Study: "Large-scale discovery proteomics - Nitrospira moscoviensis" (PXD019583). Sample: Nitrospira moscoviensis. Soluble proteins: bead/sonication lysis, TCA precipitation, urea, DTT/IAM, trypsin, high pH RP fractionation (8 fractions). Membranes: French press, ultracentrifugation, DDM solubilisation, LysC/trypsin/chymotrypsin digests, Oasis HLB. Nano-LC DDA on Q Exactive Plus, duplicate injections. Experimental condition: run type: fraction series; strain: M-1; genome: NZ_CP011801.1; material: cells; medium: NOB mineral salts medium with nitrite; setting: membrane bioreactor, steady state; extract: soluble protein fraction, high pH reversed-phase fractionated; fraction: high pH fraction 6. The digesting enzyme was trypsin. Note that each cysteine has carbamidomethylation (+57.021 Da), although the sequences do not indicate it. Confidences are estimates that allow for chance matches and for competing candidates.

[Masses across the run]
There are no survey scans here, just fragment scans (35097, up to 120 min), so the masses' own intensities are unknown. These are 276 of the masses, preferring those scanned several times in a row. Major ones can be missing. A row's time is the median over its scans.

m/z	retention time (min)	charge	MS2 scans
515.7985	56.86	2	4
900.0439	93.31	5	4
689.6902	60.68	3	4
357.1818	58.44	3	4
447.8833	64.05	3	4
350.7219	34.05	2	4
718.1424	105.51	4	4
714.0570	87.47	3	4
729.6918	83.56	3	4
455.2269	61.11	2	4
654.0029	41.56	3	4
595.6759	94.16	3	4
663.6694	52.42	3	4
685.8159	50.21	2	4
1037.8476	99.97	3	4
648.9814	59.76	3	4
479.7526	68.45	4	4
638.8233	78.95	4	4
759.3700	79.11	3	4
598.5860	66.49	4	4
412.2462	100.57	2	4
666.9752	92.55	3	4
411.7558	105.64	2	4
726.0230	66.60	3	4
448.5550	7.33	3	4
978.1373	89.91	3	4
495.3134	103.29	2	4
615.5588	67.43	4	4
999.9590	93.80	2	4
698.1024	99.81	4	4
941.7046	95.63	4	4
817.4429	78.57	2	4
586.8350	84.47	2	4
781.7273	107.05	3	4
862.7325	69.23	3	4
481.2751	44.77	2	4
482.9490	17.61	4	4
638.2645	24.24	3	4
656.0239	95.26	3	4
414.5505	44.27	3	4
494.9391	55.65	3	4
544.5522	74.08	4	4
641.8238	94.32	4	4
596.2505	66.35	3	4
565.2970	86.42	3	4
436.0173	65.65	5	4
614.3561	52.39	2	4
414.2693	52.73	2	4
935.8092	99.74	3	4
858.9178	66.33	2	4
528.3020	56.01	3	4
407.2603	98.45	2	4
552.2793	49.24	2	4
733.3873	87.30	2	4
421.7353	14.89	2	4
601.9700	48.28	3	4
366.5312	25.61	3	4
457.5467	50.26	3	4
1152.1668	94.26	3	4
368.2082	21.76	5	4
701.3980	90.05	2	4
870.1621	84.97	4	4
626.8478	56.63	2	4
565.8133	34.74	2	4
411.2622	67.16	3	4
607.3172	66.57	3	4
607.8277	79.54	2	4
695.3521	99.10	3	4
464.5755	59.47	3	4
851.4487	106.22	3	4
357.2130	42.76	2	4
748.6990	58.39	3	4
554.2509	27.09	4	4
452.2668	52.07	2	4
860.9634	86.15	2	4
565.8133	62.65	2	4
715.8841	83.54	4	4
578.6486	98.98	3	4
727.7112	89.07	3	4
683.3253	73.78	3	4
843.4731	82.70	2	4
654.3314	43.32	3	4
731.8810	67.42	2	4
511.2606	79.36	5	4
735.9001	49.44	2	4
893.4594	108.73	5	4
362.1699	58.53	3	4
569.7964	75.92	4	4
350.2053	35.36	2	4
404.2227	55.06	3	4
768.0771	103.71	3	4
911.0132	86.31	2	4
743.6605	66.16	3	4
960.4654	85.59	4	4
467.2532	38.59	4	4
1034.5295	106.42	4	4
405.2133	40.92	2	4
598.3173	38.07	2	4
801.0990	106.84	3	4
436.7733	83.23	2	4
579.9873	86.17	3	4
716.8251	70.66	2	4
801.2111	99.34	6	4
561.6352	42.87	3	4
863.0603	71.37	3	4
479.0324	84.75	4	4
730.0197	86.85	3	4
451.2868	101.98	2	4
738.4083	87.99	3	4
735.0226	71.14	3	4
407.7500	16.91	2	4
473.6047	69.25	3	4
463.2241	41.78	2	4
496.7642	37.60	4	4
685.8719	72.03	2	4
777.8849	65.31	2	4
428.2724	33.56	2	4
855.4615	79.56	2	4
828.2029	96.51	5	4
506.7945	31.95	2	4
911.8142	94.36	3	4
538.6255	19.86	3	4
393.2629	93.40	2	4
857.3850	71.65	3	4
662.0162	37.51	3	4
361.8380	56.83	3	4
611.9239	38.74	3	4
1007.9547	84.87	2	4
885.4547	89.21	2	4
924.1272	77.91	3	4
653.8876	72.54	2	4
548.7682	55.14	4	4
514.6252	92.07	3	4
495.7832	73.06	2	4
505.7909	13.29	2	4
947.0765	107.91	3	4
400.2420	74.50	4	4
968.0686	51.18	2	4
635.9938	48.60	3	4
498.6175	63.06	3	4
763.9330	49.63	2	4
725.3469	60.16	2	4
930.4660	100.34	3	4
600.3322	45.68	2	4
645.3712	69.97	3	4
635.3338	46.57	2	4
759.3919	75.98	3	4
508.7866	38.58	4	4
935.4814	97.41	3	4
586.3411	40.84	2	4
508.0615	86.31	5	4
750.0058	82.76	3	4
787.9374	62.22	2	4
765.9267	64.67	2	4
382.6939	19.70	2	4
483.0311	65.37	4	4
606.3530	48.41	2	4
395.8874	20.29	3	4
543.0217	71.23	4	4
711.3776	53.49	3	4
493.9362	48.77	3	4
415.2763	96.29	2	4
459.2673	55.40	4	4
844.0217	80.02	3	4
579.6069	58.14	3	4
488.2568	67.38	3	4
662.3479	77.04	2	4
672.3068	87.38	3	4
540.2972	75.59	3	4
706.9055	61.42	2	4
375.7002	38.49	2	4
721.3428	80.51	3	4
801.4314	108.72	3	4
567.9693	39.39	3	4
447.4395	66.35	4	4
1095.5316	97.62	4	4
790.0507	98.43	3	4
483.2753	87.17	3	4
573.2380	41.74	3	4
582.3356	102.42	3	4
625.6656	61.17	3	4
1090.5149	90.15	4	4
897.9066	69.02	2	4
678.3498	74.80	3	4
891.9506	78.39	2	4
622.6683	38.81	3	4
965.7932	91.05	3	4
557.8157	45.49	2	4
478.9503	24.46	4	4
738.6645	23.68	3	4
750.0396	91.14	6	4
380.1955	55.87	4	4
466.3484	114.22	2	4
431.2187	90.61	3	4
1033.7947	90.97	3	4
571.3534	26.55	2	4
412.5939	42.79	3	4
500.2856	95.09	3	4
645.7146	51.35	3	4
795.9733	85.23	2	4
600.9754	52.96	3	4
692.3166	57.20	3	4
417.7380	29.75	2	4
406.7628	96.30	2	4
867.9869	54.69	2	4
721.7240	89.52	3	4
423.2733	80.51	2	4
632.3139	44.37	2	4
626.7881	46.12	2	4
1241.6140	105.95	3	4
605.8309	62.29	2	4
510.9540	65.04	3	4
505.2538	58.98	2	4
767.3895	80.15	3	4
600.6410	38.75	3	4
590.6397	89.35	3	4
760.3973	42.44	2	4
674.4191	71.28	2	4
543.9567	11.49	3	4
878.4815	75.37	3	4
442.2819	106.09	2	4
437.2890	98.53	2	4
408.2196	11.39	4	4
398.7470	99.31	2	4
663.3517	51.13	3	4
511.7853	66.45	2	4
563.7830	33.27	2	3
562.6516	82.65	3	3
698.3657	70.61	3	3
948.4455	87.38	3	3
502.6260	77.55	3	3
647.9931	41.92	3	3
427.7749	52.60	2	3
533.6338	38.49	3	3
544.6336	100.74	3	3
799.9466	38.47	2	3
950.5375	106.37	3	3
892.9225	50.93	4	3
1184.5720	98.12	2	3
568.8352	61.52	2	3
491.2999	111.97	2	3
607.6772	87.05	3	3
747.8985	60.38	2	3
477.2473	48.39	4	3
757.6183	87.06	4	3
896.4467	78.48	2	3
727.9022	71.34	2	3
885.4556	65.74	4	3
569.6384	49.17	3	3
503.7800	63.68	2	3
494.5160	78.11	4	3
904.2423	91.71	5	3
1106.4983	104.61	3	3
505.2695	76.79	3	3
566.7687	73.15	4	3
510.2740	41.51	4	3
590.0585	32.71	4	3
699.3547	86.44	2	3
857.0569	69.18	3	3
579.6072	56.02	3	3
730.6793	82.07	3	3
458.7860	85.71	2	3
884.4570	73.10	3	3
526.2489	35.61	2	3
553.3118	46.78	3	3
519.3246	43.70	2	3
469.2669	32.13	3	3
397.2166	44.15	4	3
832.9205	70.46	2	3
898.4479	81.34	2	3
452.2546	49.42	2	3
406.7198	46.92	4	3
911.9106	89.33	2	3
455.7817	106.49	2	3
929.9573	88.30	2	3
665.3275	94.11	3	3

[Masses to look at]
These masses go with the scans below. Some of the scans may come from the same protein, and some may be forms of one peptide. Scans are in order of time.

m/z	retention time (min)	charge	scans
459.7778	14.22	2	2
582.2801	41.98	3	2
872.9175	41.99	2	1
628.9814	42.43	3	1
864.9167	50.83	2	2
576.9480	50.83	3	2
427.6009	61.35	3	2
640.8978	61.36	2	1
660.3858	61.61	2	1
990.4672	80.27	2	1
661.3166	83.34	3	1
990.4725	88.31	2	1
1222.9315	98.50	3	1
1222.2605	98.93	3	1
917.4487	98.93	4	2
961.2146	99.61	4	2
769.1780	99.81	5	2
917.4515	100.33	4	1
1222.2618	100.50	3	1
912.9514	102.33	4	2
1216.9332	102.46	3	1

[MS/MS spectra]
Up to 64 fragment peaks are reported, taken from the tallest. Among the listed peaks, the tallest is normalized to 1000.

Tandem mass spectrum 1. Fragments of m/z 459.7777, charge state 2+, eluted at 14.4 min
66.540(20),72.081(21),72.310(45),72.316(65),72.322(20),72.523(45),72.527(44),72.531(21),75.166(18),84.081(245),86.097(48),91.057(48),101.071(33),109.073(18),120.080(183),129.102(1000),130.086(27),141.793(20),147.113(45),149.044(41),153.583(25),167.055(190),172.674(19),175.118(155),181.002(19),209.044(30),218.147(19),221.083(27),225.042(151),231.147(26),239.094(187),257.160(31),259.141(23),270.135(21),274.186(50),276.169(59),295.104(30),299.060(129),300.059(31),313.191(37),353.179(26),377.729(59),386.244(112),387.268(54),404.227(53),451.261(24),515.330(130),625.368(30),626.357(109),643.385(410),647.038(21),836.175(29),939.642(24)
Putative peptide: FKQQLVR
Estimated probability: 0.99
Protein: CBS domain-containing protein (NITMOv2_1283, A0A0K2G9R5)
Marked peaks: 72.081 -> Imm-V; 84.081 -> Imm-K-NH3; 86.097 -> Imm-L/I; 101.071 -> Imm-Q; 120.080 -> Imm-F; 175.118 -> y1; 257.160 -> y2-NH3; 259.141 -> b2-NH3; 274.186 -> y2; 276.169 -> b2; 377.729 -> y6-NH3++; 386.244 -> y6++; 387.268 -> y3; 404.227 -> b3; 451.261 -> parent-NH3++; 515.330 -> y4; 626.357 -> y5-NH3; 643.385 -> y5

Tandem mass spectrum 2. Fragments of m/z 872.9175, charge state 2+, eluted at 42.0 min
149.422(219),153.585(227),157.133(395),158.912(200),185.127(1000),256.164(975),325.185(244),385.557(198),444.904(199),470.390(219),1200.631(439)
Putative peptide: ALALSSGPTWEGHSM(ox)GK
Estimated probability: 0.60
Also possible: something else (0.40)
Protein: CBS domain-containing protein (NITMOv2_1283, A0A0K2G9R5), if the peptide is right
Marked peaks: 157.133 -> a2; 185.127 -> b2; 256.164 -> b3

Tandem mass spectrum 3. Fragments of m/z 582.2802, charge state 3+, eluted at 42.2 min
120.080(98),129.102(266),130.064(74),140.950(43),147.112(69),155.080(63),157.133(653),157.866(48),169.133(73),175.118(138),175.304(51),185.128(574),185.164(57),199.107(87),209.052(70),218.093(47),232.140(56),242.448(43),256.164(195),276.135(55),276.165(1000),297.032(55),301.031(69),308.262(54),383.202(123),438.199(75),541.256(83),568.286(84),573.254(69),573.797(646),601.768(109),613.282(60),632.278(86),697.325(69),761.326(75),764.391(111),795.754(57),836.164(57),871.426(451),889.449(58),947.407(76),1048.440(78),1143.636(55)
Putative peptide: ALALSSGPTWEGHSM(ox)GK
Estimated probability: 0.99
Protein: CBS domain-containing protein (NITMOv2_1283, A0A0K2G9R5)
Marked peaks: 129.102 -> y1-H2O; 147.112 -> y1; 157.133 -> a2; 185.128 -> b2; 256.164 -> b3; 438.199 -> y4; 541.256 -> y10-CH4SO++; 568.286 -> y6-CH4SO; 573.254 -> y10++; 601.768 -> y11++; 632.278 -> y6; 697.325 -> y7-CH4SO; 761.326 -> y7; 947.407 -> y8; 1048.440 -> y9

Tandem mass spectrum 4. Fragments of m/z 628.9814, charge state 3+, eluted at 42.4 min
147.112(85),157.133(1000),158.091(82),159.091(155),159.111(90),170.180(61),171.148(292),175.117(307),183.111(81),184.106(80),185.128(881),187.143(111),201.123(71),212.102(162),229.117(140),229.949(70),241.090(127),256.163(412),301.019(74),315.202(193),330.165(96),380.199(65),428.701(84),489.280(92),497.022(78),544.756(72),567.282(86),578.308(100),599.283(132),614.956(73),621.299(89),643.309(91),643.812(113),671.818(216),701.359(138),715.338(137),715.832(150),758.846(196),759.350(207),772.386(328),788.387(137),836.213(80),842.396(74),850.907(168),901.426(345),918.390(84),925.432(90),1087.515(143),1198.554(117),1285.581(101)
Against scan 3, the neutral mass is about 140.10 Da heavier. The peaks in common include scan 3's b2 and b3. Moved by the same mass, divided by the ion's charge: scan 3's y4 to 578.308 (y5 here), y6 to 772.386 (y7 here), y7 to 901.426 (y8 here), y8 to 1087.515 (y9 here), y10++ to 643.309 (y11++ here).
Putative peptide: ALALSSGPTWEGHSMGKR
Estimated probability: 0.99
Protein: CBS domain-containing protein (NITMOv2_1283, A0A0K2G9R5)
Marked peaks: 157.133 -> a2; 158.091 -> y1-NH3; 159.091 -> Imm-W; 175.117 -> y1; 183.111 -> int. LS-H2O; 185.128 -> b2; 201.123 -> int. LS; 256.163 -> b3; 578.308 -> y5; 643.309 -> y11++; 643.812 -> y11++ iso1; 671.818 -> y12++; 715.338 -> y13++; 758.846 -> y14++; 759.350 -> y14++ iso1; 772.386 -> y7; 842.396 -> y16-NH3++; 850.907 -> y16++; 901.426 -> y8; 1087.515 -> y9

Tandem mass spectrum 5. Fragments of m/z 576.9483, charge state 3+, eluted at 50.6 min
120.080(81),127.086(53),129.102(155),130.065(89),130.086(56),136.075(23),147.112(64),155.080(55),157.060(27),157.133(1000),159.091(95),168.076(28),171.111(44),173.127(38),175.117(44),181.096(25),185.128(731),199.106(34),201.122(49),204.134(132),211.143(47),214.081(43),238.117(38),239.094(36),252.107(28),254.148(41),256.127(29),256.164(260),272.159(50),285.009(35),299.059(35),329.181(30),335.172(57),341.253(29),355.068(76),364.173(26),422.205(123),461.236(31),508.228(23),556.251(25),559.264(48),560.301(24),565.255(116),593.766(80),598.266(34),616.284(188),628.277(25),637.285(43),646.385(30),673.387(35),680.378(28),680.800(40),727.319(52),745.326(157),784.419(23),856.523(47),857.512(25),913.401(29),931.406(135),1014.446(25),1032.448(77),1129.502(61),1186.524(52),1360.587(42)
Compared with scan 3, this peptide measures about 16.00 Da lighter. Recurring here: that scan's b2, b3 and y1. Shifted by that mass: that scan's y4 to 422.205, y6 to 616.284, y7 to 745.326, y8 to 931.406, y9 to 1032.448.
Putative peptide: ALALSSGPTWEGHSMGK
Estimated probability: 0.99
Protein: CBS domain-containing protein (NITMOv2_1283, A0A0K2G9R5)
Marked peaks: 127.086 -> int. GP-CO; 129.102 -> y1-H2O; 130.086 -> y1-NH3; 147.112 -> y1; 155.080 -> int. GP; 157.133 -> a2; 159.091 -> Imm-W; 171.111 -> int. PT-CO; 173.127 -> int. LS-CO; 181.096 -> int. PT-H2O; 185.128 -> b2; 199.106 -> int. PT; 201.122 -> int. LS; 204.134 -> y2; 238.117 -> int. GPT-H2O; 254.148 -> int. ALS-H2O; 256.127 -> int. GPT; 256.164 -> b3; 272.159 -> int. ALS; 335.172 -> y3; 422.205 -> y4; 556.251 -> y10-H2O++; 559.264 -> y5; 565.255 -> y10++; 593.766 -> y11++; 616.284 -> y6; 628.277 -> y12-H2O++; 637.285 -> y12++; 680.800 -> y13++; 727.319 -> y7-H2O; 745.326 -> y7; 913.401 -> y8-H2O; 931.406 -> y8; 1014.446 -> y9-H2O; 1032.448 -> y9; 1129.502 -> y10; 1186.524 -> y11; 1360.587 -> y13

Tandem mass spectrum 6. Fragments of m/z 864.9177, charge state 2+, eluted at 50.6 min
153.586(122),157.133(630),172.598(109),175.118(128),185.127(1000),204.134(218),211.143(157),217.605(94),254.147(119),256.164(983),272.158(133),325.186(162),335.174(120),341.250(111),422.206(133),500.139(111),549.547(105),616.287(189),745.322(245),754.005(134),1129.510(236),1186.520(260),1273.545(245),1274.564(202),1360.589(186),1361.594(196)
The same neutral mass as scan 5, at another charge and at about the same time. The peaks in common include that scan's y2, y3, y4, y6, y7, y10, y11 and y13.
Putative peptide: ALALSSGPTWEGHSMGK
Estimated probability: 0.99
Protein: CBS domain-containing protein (NITMOv2_1283, A0A0K2G9R5)
Marked peaks: 157.133 -> a2; 185.127 -> b2; 204.134 -> y2; 254.147 -> int. ALS-H2O; 256.164 -> b3; 272.158 -> int. ALS; 335.174 -> y3; 422.206 -> y4; 616.287 -> y6; 745.322 -> y7; 1129.510 -> y10; 1186.520 -> y11; 1273.545 -> y12; 1360.589 -> y13; 1361.594 -> y13 iso1

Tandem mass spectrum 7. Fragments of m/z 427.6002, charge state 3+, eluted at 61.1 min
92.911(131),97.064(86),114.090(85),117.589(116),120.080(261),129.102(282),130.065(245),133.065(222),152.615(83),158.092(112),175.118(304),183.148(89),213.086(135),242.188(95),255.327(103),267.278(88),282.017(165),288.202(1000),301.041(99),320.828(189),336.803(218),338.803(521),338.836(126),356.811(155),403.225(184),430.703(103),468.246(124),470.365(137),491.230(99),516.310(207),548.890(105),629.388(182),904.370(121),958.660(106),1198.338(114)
Putative peptide: LKPDVVLLDIR
Estimated probability: 0.99
Protein: Transcriptional regulatory protein DevR (DosR) (devR, A0A0K2G7M3)
Marked peaks: 158.092 -> y1-NH3; 175.118 -> y1; 242.188 -> b2; 288.202 -> y2; 403.225 -> y3; 516.310 -> y4; 629.388 -> y5

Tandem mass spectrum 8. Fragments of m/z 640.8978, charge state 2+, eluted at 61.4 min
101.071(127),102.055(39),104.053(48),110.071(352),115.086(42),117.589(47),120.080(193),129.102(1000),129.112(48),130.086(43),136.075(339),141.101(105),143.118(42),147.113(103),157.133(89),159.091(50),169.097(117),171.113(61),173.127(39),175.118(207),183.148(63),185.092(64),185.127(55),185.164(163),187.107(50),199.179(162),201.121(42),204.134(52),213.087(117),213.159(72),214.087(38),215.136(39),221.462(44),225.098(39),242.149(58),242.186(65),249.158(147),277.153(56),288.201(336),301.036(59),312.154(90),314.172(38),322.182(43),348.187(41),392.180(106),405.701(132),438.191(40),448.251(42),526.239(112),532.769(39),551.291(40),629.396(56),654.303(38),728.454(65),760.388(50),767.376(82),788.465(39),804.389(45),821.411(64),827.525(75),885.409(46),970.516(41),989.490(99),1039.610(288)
Same neutral mass as scan 7, at another charge and at about the same time. Recurring here: that scan's b2, y1, y2 and y5.
Putative peptide: LKPDVVLLDIR
Estimated probability: 0.98
Protein: Transcriptional regulatory protein DevR (DosR) (devR, A0A0K2G7M3)
Marked peaks: 129.112 -> Imm-R; 175.118 -> y1; 242.186 -> b2; 288.201 -> y2; 629.396 -> y5; 827.525 -> y7; 1039.610 -> y9

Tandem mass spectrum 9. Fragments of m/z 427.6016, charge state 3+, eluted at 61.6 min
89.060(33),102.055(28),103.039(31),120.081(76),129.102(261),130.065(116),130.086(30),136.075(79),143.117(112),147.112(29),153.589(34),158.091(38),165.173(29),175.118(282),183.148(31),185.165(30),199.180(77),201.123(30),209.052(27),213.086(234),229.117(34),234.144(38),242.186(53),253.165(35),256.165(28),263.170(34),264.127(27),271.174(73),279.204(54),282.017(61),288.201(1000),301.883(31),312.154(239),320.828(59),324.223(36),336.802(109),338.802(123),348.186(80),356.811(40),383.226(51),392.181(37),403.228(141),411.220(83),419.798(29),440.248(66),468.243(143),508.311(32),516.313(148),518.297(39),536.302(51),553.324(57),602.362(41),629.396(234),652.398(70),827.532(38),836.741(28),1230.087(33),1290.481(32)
The same neutral mass as scan 8, at another charge and at about the same time. Recurring here: scan 8's b2, y1, y2, y5 and y7.
Putative peptide: LKPDVVLLDIR
Estimated probability: 0.98
Protein: Transcriptional regulatory protein DevR (DosR) (devR, A0A0K2G7M3)
Marked peaks: 158.091 -> y1-NH3; 175.118 -> y1; 201.123 -> int. LD-CO; 213.086 -> int. PD; 229.117 -> int. LD; 242.186 -> b2; 271.174 -> y2-NH3; 288.201 -> y2; 312.154 -> int. PDV; 403.228 -> y3; 411.220 -> int. PDVV; 440.248 -> int. KPDV; 516.313 -> y4; 536.302 -> b5-NH3; 629.396 -> y5; 652.398 -> b6; 827.532 -> y7

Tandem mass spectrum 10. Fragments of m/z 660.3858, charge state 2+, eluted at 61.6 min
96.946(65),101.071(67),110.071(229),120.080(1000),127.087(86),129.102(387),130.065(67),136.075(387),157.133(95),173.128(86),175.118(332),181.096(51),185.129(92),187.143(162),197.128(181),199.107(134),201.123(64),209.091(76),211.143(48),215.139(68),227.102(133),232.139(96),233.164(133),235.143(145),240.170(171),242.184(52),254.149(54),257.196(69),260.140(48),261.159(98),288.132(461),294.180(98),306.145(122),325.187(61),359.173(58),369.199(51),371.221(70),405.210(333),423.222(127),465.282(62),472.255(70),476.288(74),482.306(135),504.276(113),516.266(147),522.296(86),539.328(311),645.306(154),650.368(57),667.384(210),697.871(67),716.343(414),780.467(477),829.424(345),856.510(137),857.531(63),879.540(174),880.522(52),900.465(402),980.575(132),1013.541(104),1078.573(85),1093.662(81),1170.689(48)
Putative peptide: EPLTVLQGPPLR
Estimated probability: 0.99
Protein: N-acetyltransferase domain-containing protein (NITMOv2_1961, A0A0K2GBQ2)
Marked peaks: 101.071 -> Imm-Q; 175.118 -> y1; 199.107 -> a2; 209.091 -> b2-H2O; 227.102 -> b2; 423.222 -> b4-H2O; 465.282 -> y4-NH3; 482.306 -> y4; 522.296 -> b5-H2O; 539.328 -> y5; 650.368 -> y6-NH3; 667.384 -> y6; 780.467 -> y7; 879.540 -> y8; 980.575 -> y9; 1093.662 -> y10
Another precursor seems to contribute: GTFLALAEFHGR, charge 2, m/z 659.85; its peaks: 232.139 -> y2; 306.145 -> b3; 369.199 -> y3; 516.266 -> y4; 645.306 -> y5; 716.343 -> y6; 829.424 -> y7; 900.465 -> y8; 1013.541 -> y9

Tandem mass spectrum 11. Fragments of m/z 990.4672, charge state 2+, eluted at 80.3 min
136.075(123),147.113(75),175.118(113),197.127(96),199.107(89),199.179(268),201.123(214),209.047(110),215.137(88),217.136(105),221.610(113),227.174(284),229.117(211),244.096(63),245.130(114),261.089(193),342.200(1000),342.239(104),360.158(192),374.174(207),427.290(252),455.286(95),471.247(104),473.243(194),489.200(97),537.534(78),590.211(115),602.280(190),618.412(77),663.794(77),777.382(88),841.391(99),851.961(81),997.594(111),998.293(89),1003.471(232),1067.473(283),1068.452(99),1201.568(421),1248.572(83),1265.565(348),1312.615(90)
Putative peptide: LLDIMEPTPETM(ox)DSLMK
Estimated probability: 0.45
Also possible: LLDIMEPTPETMDSLM(ox)K (0.45)
Protein: Small ribosomal subunit protein uS10 (rpsJ, A0A0K2G9K4)
Marked peaks (best match): 147.113 -> y1; 199.179 -> a2; 227.174 -> b2; 342.200 -> b3; 360.158 -> int. DIM; 374.174 -> int. IME; 427.290 -> a4; 455.286 -> b4; 473.243 -> int. LDIM; 489.200 -> int. DIME; 590.211 -> int. PETM(ox)D; 777.382 -> y7-CH4SO; 841.391 -> y7; 1003.471 -> y9-CH4SO; 1067.473 -> y9; 1201.568 -> y11-CH4SO; 1265.565 -> y11

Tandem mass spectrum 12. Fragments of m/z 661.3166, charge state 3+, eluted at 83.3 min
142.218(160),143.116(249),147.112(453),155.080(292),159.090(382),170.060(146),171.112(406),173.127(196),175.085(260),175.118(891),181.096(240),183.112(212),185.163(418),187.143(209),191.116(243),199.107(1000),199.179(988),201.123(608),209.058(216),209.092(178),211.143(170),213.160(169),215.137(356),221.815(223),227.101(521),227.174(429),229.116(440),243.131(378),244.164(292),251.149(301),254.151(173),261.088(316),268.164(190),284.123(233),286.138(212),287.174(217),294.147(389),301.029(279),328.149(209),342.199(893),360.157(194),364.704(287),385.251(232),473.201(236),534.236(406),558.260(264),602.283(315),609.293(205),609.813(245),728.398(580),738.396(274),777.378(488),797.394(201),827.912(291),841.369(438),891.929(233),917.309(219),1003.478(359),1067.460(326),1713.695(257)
Putative peptide: LLDIMEPTPETMDSLM(ox)K isolated at M+2
Estimated probability: 0.90
Protein: Small ribosomal subunit protein uS10 (rpsJ, A0A0K2G9K4)
Marked peaks: 147.112 -> y1; 199.179 -> a2; 227.174 -> b2; 294.147 -> y2; 328.149 -> int. EPT; 342.199 -> b3; 360.157 -> int. DIM; 534.236 -> y9++; 609.293 -> y5; 777.378 -> y7-CH4SO; 841.369 -> y7; 1067.460 -> y9

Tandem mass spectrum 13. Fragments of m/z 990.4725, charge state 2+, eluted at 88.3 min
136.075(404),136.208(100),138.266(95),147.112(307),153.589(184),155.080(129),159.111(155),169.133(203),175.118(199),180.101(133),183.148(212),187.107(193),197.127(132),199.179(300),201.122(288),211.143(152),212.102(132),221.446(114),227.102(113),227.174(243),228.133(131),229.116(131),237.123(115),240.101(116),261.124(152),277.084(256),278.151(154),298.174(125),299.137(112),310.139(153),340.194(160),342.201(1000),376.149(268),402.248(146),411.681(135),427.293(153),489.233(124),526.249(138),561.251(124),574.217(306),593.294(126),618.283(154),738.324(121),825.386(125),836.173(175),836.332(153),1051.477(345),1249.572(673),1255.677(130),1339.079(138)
Putative peptide: LLDIM(ox)EPTPETMDSLMK
Estimated probability: 0.99
Protein: Small ribosomal subunit protein uS10 (rpsJ, A0A0K2G9K4)
Marked peaks: 147.112 -> y1; 199.179 -> a2; 227.174 -> b2; 261.124 -> y2-NH3; 278.151 -> y2; 342.201 -> b3; 376.149 -> int. DIM(ox); 489.233 -> int. LDIM(ox); 526.249 -> y9++; 574.217 -> int. PETMD; 593.294 -> y5; 825.386 -> y7; 1051.477 -> y9; 1249.572 -> y11

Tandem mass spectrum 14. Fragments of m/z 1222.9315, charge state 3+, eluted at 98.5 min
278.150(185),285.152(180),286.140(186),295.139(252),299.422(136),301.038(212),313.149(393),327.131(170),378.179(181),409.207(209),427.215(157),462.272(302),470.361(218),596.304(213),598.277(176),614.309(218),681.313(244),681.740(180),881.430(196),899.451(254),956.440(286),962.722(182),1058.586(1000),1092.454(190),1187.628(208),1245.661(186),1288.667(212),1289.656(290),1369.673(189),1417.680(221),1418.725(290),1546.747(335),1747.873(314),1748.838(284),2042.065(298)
Putative peptide: GLDPNTTTVMACM(ox)SKPVVSIEETEPLSEAVALMK isolated at M+2
Estimated probability: 0.60
Also possible: GLDPNTTTVM(ox)ACMSKPVVSIEETEPLSEAVALMK isolated at M+2 (0.30)
Protein: CBS domain-containing protein (NITMOv2_1283, A0A0K2G9R5)
Marked peaks (best match): 278.150 -> y2; 286.140 -> b3; 295.139 -> int. PNT-H2O; 313.149 -> int. PNT; 327.131 -> int. DPN; 427.215 -> int. EPLS; 462.272 -> y4; 598.277 -> b6; 614.309 -> int. PNTTTV; 681.313 -> b7-H2O; 881.430 -> b9-H2O; 899.451 -> b9; 1058.586 -> y10; 1187.628 -> y11; 1288.667 -> y12; 1546.747 -> y14; 1747.873 -> y32++; 2042.065 -> y19

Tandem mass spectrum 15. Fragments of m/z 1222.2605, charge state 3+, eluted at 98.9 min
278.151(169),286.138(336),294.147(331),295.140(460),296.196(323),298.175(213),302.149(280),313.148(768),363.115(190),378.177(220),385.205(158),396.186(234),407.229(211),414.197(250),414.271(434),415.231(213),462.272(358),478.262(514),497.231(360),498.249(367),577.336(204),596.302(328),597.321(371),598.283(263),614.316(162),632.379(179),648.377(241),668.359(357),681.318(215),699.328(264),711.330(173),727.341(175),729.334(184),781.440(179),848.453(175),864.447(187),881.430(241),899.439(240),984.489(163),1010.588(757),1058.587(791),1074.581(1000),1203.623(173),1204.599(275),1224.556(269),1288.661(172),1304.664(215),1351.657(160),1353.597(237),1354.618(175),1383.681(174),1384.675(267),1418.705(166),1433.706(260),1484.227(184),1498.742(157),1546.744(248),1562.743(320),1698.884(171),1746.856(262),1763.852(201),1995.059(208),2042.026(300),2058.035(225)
Putative peptide: GLDPNTTTVMACMSKPVVSIEETEPLSEAVALM(ox)K
Estimated probability: 0.99
Protein: CBS domain-containing protein (NITMOv2_1283, A0A0K2G9R5)
Marked peaks: 286.138 -> b3; 294.147 -> y2; 295.140 -> int. PNT-H2O; 296.196 -> int. PVV; 298.175 -> int. PLS; 302.149 -> int. VMA; 313.148 -> int. PNT; 363.115 -> int. MAC; 407.229 -> y3; 414.197 -> int. PNTT; 414.271 -> y4-CH4SO; 478.262 -> y4; 497.231 -> b5; 577.336 -> y5; 597.321 -> int. PLSEAV; 598.283 -> b6; 648.377 -> y6; 681.318 -> b7-H2O; 699.328 -> b7; 864.447 -> y8; 881.430 -> b9-H2O; 899.439 -> b9; 1010.588 -> y10-CH4SO; 1074.581 -> y10; 1203.623 -> y11; 1304.664 -> y12; 1383.681 -> y25++; 1433.706 -> y13; 1562.743 -> y14; 2058.035 -> y19

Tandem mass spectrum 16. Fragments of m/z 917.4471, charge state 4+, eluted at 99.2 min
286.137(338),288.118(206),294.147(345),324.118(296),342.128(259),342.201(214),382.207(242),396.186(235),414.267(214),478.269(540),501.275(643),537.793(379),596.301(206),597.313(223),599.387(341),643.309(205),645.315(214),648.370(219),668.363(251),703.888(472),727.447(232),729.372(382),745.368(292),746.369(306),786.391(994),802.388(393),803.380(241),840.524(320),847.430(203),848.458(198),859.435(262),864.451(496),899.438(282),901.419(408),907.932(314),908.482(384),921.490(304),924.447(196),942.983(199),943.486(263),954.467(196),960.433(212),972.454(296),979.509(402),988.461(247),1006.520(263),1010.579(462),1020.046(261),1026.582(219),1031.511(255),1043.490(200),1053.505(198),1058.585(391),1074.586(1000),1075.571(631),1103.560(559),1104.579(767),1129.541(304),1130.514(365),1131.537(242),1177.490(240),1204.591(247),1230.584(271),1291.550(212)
Putative peptide: GLDPNTTTVMACMSKPVVSIEETEPLSEAVALM(ox)K isolated at M+2
Estimated probability: 0.60
Also possible: something else (0.40)
Protein: CBS domain-containing protein (NITMOv2_1283, A0A0K2G9R5), if the peptide is right
Marked peaks: 286.137 -> b3; 294.147 -> y2; 414.267 -> y4-CH4SO; 478.269 -> y4; 537.793 -> y10++; 648.370 -> y6; 847.430 -> y8-NH3; 864.451 -> y8; 899.438 -> b9; 1010.579 -> y10-CH4SO; 1043.490 -> b20-NH3++; 1074.586 -> y10

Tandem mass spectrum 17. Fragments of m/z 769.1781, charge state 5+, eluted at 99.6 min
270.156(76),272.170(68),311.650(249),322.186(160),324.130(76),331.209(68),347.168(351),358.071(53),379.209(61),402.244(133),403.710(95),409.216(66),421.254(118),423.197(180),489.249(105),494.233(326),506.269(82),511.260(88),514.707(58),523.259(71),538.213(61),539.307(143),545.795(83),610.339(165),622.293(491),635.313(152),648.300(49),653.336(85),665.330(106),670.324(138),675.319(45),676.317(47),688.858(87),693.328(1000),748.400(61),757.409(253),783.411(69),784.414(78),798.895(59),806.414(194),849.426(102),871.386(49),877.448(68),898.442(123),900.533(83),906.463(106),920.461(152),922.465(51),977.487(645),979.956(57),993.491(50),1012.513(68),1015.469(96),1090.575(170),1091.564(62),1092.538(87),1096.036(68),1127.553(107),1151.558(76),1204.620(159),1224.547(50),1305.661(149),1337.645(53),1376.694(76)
Putative peptide: HGEVAQAIADGTATVVEHDGAITGYATNLGYFAHAVGR isolated at M+2
Estimated probability: 0.99
Protein: N-acetyltransferase domain-containing protein (NITMOv2_1961, A0A0K2GBQ2)
Marked peaks: 270.156 -> y5++; 311.650 -> b6++; 324.130 -> b3; 331.209 -> y3; 347.168 -> b7++; 379.209 -> y7++; 402.244 -> y4; 403.710 -> b8++; 423.197 -> b4; 489.249 -> y9++; 494.233 -> b5; 539.307 -> y5; 545.795 -> y10++; 610.339 -> y6; 622.293 -> b6; 653.336 -> y12++; 665.330 -> a7; 675.319 -> b7-H2O; 676.317 -> b7-H2O iso1; 688.858 -> y13++; 693.328 -> b7; 757.409 -> y7; 798.895 -> y15++; 806.414 -> b8; 849.426 -> y16++; 877.448 -> b9; 920.461 -> y8; 977.487 -> y9; 979.956 -> b20++; 1015.469 -> b21++; 1090.575 -> y10; 1096.036 -> y21++; 1151.558 -> y22-H2O++; 1204.620 -> y11; 1305.661 -> y12; 1376.694 -> y13

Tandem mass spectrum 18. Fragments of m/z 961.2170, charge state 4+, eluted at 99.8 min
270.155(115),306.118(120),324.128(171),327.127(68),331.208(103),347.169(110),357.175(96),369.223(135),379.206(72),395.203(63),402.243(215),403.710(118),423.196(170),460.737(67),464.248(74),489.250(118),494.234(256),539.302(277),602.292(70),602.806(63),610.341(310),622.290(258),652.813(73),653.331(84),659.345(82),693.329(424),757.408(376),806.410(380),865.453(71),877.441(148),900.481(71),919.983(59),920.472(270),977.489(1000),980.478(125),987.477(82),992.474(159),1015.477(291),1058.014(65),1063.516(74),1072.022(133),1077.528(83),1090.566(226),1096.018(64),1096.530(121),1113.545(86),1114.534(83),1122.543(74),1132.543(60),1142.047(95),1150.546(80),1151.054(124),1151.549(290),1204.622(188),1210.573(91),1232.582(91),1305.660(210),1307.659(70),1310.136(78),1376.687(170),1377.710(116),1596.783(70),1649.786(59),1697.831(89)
Putative peptide: HGEVAQAIADGTATVVEHDGAITGYATNLGYFAHAVGR isolated at M+2
Estimated probability: 0.99
Protein: N-acetyltransferase domain-containing protein (NITMOv2_1961, A0A0K2GBQ2)
Marked peaks: 270.155 -> y5++; 306.118 -> b3-H2O; 324.128 -> b3; 331.208 -> y3; 347.169 -> b7++; 357.175 -> int. GEVA; 379.206 -> y7++; 395.203 -> b8-NH3++; 402.243 -> y4; 403.710 -> b8++; 423.196 -> b4; 460.737 -> y8++; 489.250 -> y9++; 494.234 -> b5; 539.302 -> y5; 602.292 -> b13-H2O++; 602.806 -> y11++; 610.341 -> y6; 622.290 -> b6; 652.813 -> b14-H2O++; 653.331 -> y12++; 693.329 -> b7; 757.408 -> y7; 806.410 -> b8; 877.441 -> b9; 920.472 -> y8; 977.489 -> y9; 992.474 -> b10; 1015.477 -> b21++; 1063.516 -> b22-NH3++; 1072.022 -> b22++; 1077.528 -> b32+++; 1090.566 -> y10; 1096.018 -> y21++; 1113.545 -> b23-H2O++; 1122.543 -> b23++; 1132.543 -> b12-H2O; 1142.047 -> b24-H2O++; 1150.546 -> b12; 1151.054 -> b24++; 1151.549 -> y22-H2O++; 1204.622 -> y11; 1232.582 -> b25++; 1305.660 -> y12; 1310.136 -> y25++; 1376.687 -> y13; 1596.783 -> y15; 1649.786 -> b17; 1697.831 -> y16

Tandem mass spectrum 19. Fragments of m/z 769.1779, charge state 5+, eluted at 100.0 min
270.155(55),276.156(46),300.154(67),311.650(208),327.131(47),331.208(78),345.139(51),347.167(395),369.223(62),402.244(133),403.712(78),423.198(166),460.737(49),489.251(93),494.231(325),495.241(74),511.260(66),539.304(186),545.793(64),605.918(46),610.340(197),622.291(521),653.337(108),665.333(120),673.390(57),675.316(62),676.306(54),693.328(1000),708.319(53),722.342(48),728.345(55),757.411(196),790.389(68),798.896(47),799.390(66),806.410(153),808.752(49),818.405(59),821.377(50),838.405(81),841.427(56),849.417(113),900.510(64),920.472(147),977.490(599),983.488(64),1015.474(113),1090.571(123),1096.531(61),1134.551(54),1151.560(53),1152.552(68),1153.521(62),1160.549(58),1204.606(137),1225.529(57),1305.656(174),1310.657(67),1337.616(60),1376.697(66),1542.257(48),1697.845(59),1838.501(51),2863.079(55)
Putative peptide: HGEVAQAIADGTATVVEHDGAITGYATNLGYFAHAVGR isolated at M+2
Estimated probability: 0.99
Protein: N-acetyltransferase domain-containing protein (NITMOv2_1961, A0A0K2GBQ2)
Marked peaks: 270.155 -> y5++; 300.154 -> int. EVA; 311.650 -> b6++; 331.208 -> y3; 345.139 -> int. ADGT; 347.167 -> b7++; 402.244 -> y4; 403.712 -> b8++; 423.198 -> b4; 460.737 -> y8++; 489.251 -> y9++; 494.231 -> b5; 539.304 -> y5; 545.793 -> y10++; 610.340 -> y6; 622.291 -> b6; 653.337 -> y12++; 665.333 -> a7; 675.316 -> b7-H2O; 676.306 -> b7-NH3; 693.328 -> b7; 757.411 -> y7; 790.389 -> y15-NH3++; 798.896 -> y15++; 806.410 -> b8; 849.417 -> y16++; 920.472 -> y8; 977.490 -> y9; 1015.474 -> b21++; 1090.571 -> y10; 1151.560 -> y22-H2O++; 1160.549 -> y22++; 1204.606 -> y11; 1305.656 -> y12; 1376.697 -> y13; 1542.257 -> b31++; 1697.845 -> y16

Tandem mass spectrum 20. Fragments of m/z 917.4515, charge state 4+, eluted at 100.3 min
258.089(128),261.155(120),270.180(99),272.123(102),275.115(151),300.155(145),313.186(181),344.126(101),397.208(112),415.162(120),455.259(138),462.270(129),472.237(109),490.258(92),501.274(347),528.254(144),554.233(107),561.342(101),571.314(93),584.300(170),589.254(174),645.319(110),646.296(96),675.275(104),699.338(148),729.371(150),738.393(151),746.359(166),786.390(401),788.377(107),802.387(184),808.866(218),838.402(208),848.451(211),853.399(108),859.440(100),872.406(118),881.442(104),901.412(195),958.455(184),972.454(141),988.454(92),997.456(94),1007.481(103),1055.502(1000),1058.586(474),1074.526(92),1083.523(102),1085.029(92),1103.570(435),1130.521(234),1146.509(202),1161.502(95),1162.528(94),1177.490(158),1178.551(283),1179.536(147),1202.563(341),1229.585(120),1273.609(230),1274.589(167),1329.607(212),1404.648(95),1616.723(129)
Putative peptide: GLDPNTTTVMACM(ox)SKPVVSIEETEPLSEAVALMK isolated at M+2
Estimated probability: 0.35
Also possible: GLDPNTTTVM(ox)ACMSKPVVSIEETEPLSEAVALMK isolated at M+2 (0.25); something else (0.40)
Protein: CBS domain-containing protein (NITMOv2_1283, A0A0K2G9R5), if the peptide is right
Marked peaks (best match): 462.270 -> y4; 561.342 -> y5; 699.338 -> b7; 848.451 -> y8; 881.442 -> b9-H2O; 901.412 -> b17-H2O++; 1058.586 -> y10; 1083.523 -> b11-H2O; 1273.609 -> y23-H2O++

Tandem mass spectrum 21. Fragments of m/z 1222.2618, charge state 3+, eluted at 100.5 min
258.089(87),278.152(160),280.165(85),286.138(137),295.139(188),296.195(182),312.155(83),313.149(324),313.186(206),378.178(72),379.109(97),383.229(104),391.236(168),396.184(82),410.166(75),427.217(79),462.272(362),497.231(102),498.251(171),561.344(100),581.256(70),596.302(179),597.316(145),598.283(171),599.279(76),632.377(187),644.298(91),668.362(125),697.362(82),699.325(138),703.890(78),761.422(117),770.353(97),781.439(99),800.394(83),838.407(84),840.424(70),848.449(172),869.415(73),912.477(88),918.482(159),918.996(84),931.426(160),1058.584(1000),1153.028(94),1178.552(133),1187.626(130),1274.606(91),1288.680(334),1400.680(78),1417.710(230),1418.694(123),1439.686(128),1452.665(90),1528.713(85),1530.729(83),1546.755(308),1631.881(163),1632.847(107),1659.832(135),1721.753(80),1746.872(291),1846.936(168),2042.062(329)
The same precursor as scan 15, but 2 min later. A modification may sit on another residue here, which would move the fragments between the two sites. Recurring here: scan 15's b3, b5, b6 and b7.
Putative peptide: GLDPNTTTVM(ox)ACMSKPVVSIEETEPLSEAVALMK
Estimated probability: 0.60
Also possible: GLDPNTTTVMACM(ox)SKPVVSIEETEPLSEAVALMK (0.35)
Protein: CBS domain-containing protein (NITMOv2_1283, A0A0K2G9R5)
Marked peaks (best match): 278.152 -> y2; 286.138 -> b3; 295.139 -> int. PNT-H2O; 296.195 -> int. PVV; 313.149 -> int. PNT; 313.186 -> int. SKP; 379.109 -> int. M(ox)AC; 383.229 -> int. PVVS; 391.236 -> y3; 427.217 -> int. EPLS; 462.272 -> y4; 497.231 -> b5; 498.251 -> int. PLSEA; 561.344 -> y5; 581.256 -> b6-NH3; 597.316 -> int. PLSEAV; 598.283 -> b6; 632.377 -> y6; 699.325 -> b7; 761.422 -> y7; 848.449 -> y8; 1058.584 -> y10; 1187.626 -> y11; 1288.680 -> y12; 1400.680 -> y13-NH3; 1417.710 -> y13; 1452.665 -> b27++; 1546.755 -> y14; 1659.832 -> y15; 1746.872 -> y16; 2042.062 -> y19

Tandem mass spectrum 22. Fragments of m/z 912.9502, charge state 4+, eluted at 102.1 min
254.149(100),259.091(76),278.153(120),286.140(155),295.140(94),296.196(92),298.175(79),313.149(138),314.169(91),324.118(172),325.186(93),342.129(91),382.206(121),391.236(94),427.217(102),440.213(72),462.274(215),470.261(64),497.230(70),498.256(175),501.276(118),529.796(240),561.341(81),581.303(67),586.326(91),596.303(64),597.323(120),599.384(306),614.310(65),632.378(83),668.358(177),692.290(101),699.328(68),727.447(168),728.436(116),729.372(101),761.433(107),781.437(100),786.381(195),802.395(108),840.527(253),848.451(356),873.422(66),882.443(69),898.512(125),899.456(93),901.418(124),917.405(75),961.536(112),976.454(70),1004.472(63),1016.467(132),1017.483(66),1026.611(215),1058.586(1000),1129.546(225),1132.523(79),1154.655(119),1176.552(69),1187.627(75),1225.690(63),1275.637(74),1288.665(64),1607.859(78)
Against scan 15, the neutral mass is about 15.99 Da lighter. The peaks in common include scan 15's b3, b5 and b7. Shifted by that mass: scan 15's y2 to 278.153, y3 to 391.236, y4 to 462.274, y5 to 561.341, y6 to 632.378.
Putative peptide: GLDPNTTTVMACMSKPVVSIEETEPLSEAVALMK
Estimated probability: 0.90
Protein: CBS domain-containing protein (NITMOv2_1283, A0A0K2G9R5)
Marked peaks: 278.153 -> y2; 286.140 -> b3; 295.140 -> int. PNT-H2O; 296.196 -> int. PVV; 298.175 -> int. PLS; 313.149 -> int. PNT; 391.236 -> y3; 427.217 -> int. EPLS; 440.213 -> int. LDPN; 462.274 -> y4; 497.230 -> b5; 498.256 -> int. PLSEA; 529.796 -> y10++; 561.341 -> y5; 597.323 -> int. PLSEAV; 614.310 -> int. PNTTTV; 632.378 -> y6; 699.328 -> b7; 848.451 -> y8; 961.536 -> y9; 1058.586 -> y10; 1187.627 -> y11; 1288.665 -> y12

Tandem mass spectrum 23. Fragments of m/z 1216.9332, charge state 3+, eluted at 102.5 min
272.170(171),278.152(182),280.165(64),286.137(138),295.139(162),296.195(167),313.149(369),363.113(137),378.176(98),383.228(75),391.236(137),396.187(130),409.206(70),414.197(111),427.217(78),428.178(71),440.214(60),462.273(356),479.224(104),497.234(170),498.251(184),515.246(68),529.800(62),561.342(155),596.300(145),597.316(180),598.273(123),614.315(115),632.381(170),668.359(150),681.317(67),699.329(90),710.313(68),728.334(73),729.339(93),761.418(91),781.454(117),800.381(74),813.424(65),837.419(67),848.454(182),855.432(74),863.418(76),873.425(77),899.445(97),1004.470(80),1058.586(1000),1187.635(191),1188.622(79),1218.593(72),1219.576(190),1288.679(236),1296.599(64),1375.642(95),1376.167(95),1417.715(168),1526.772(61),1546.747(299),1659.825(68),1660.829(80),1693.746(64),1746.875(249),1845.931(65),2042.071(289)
Same neutral mass as scan 22, at another charge and at about the same time. Shared peaks include scan 22's y4, y5, y6, y8, y10, y10++, y11 and y12.
Putative peptide: GLDPNTTTVMACMSKPVVSIEETEPLSEAVALMK
Estimated probability: 0.99
Protein: CBS domain-containing protein (NITMOv2_1283, A0A0K2G9R5)
Marked peaks: 278.152 -> y2; 286.137 -> b3; 295.139 -> int. PNT-H2O; 296.195 -> int. PVV; 313.149 -> int. PNT; 363.113 -> int. MAC; 383.228 -> int. PVVS; 391.236 -> y3; 414.197 -> int. PNTT; 427.217 -> int. EPLS; 428.178 -> int. DPNT; 440.214 -> int. LDPN; 462.273 -> y4; 479.224 -> b5-H2O; 497.234 -> b5; 498.251 -> int. PLSEA; 515.246 -> int. PNTTT; 529.800 -> y10++; 561.342 -> y5; 598.273 -> b6; 614.315 -> int. PNTTTV; 632.381 -> y6; 681.317 -> b7-H2O; 699.329 -> b7; 761.418 -> y7; 800.381 -> b8; 848.454 -> y8; 899.445 -> b9; 1058.586 -> y10; 1187.635 -> y11; 1288.679 -> y12; 1417.715 -> y13; 1546.747 -> y14; 1659.825 -> y15; 1660.829 -> y15 iso1; 1746.875 -> y16; 1845.931 -> y17; 2042.071 -> y19

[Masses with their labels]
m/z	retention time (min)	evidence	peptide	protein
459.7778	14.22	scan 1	FKQQLVR	CBS domain-containing protein (A0A0K2G9R5)
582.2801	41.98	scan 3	ALALSSGPTWEGHSM(ox)GK	CBS domain-containing protein (A0A0K2G9R5)
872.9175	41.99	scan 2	ALALSSGPTWEGHSM(ox)GK (uncertain)	CBS domain-containing protein (A0A0K2G9R5), if the peptide is right
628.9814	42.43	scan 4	ALALSSGPTWEGHSMGKR	CBS domain-containing protein (A0A0K2G9R5)
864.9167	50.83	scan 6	ALALSSGPTWEGHSMGK	CBS domain-containing protein (A0A0K2G9R5)
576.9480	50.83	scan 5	ALALSSGPTWEGHSMGK	CBS domain-containing protein (A0A0K2G9R5)
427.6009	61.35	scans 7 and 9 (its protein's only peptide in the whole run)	LKPDVVLLDIR	devR (rests on one peptide)
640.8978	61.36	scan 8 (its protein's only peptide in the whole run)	LKPDVVLLDIR	devR (rests on one peptide)
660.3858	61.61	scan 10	EPLTVLQGPPLR	N-acetyltransferase domain-containing protein (A0A0K2GBQ2)
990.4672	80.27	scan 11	LLDIMEPTPETM(ox)DSLMK (site uncertain)	rpsJ
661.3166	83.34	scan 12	LLDIMEPTPETMDSLM(ox)K isolated at M+2	rpsJ
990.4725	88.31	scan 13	LLDIM(ox)EPTPETMDSLMK	rpsJ
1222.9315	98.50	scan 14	GLDPNTTTVMACM(ox)SKPVVSIEETEPLSEAVALMK isolated at M+2 (site uncertain)	CBS domain-containing protein (A0A0K2G9R5)
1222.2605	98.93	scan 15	GLDPNTTTVMACMSKPVVSIEETEPLSEAVALM(ox)K	CBS domain-containing protein (A0A0K2G9R5)
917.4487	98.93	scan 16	GLDPNTTTVMACMSKPVVSIEETEPLSEAVALM(ox)K isolated at M+2 (uncertain)	CBS domain-containing protein (A0A0K2G9R5), if the peptide is right
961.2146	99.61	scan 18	HGEVAQAIADGTATVVEHDGAITGYATNLGYFAHAVGR isolated at M+2	N-acetyltransferase domain-containing protein (A0A0K2GBQ2)
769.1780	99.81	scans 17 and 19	HGEVAQAIADGTATVVEHDGAITGYATNLGYFAHAVGR isolated at M+2	N-acetyltransferase domain-containing protein (A0A0K2GBQ2)
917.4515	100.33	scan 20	GLDPNTTTVMACM(ox)SKPVVSIEETEPLSEAVALMK isolated at M+2 (only a guess)	CBS domain-containing protein (A0A0K2G9R5), if the peptide is right
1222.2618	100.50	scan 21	GLDPNTTTVM(ox)ACMSKPVVSIEETEPLSEAVALMK (site uncertain)	CBS domain-containing protein (A0A0K2G9R5)
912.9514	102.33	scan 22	GLDPNTTTVMACMSKPVVSIEETEPLSEAVALMK	CBS domain-containing protein (A0A0K2G9R5)
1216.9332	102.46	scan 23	GLDPNTTTVMACMSKPVVSIEETEPLSEAVALMK	CBS domain-containing protein (A0A0K2G9R5)

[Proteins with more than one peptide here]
- Scans 1, 3, 4, 5, 6, 14, 15, 21, 22 and 23: 4 peptides of CBS domain-containing protein (NITMOv2_1283, A0A0K2G9R5). These scans cover residues 15-32, 50-56 and 218-251 of its 283 residues. Scans 2, 16 and 20 may belong here too.
- Scans 10, 17, 18 and 19: 2 peptides of N-acetyltransferase domain-containing protein (NITMOv2_1961, A0A0K2GBQ2). These scans cover residues 140-151 and 183-220 of its 285 residues.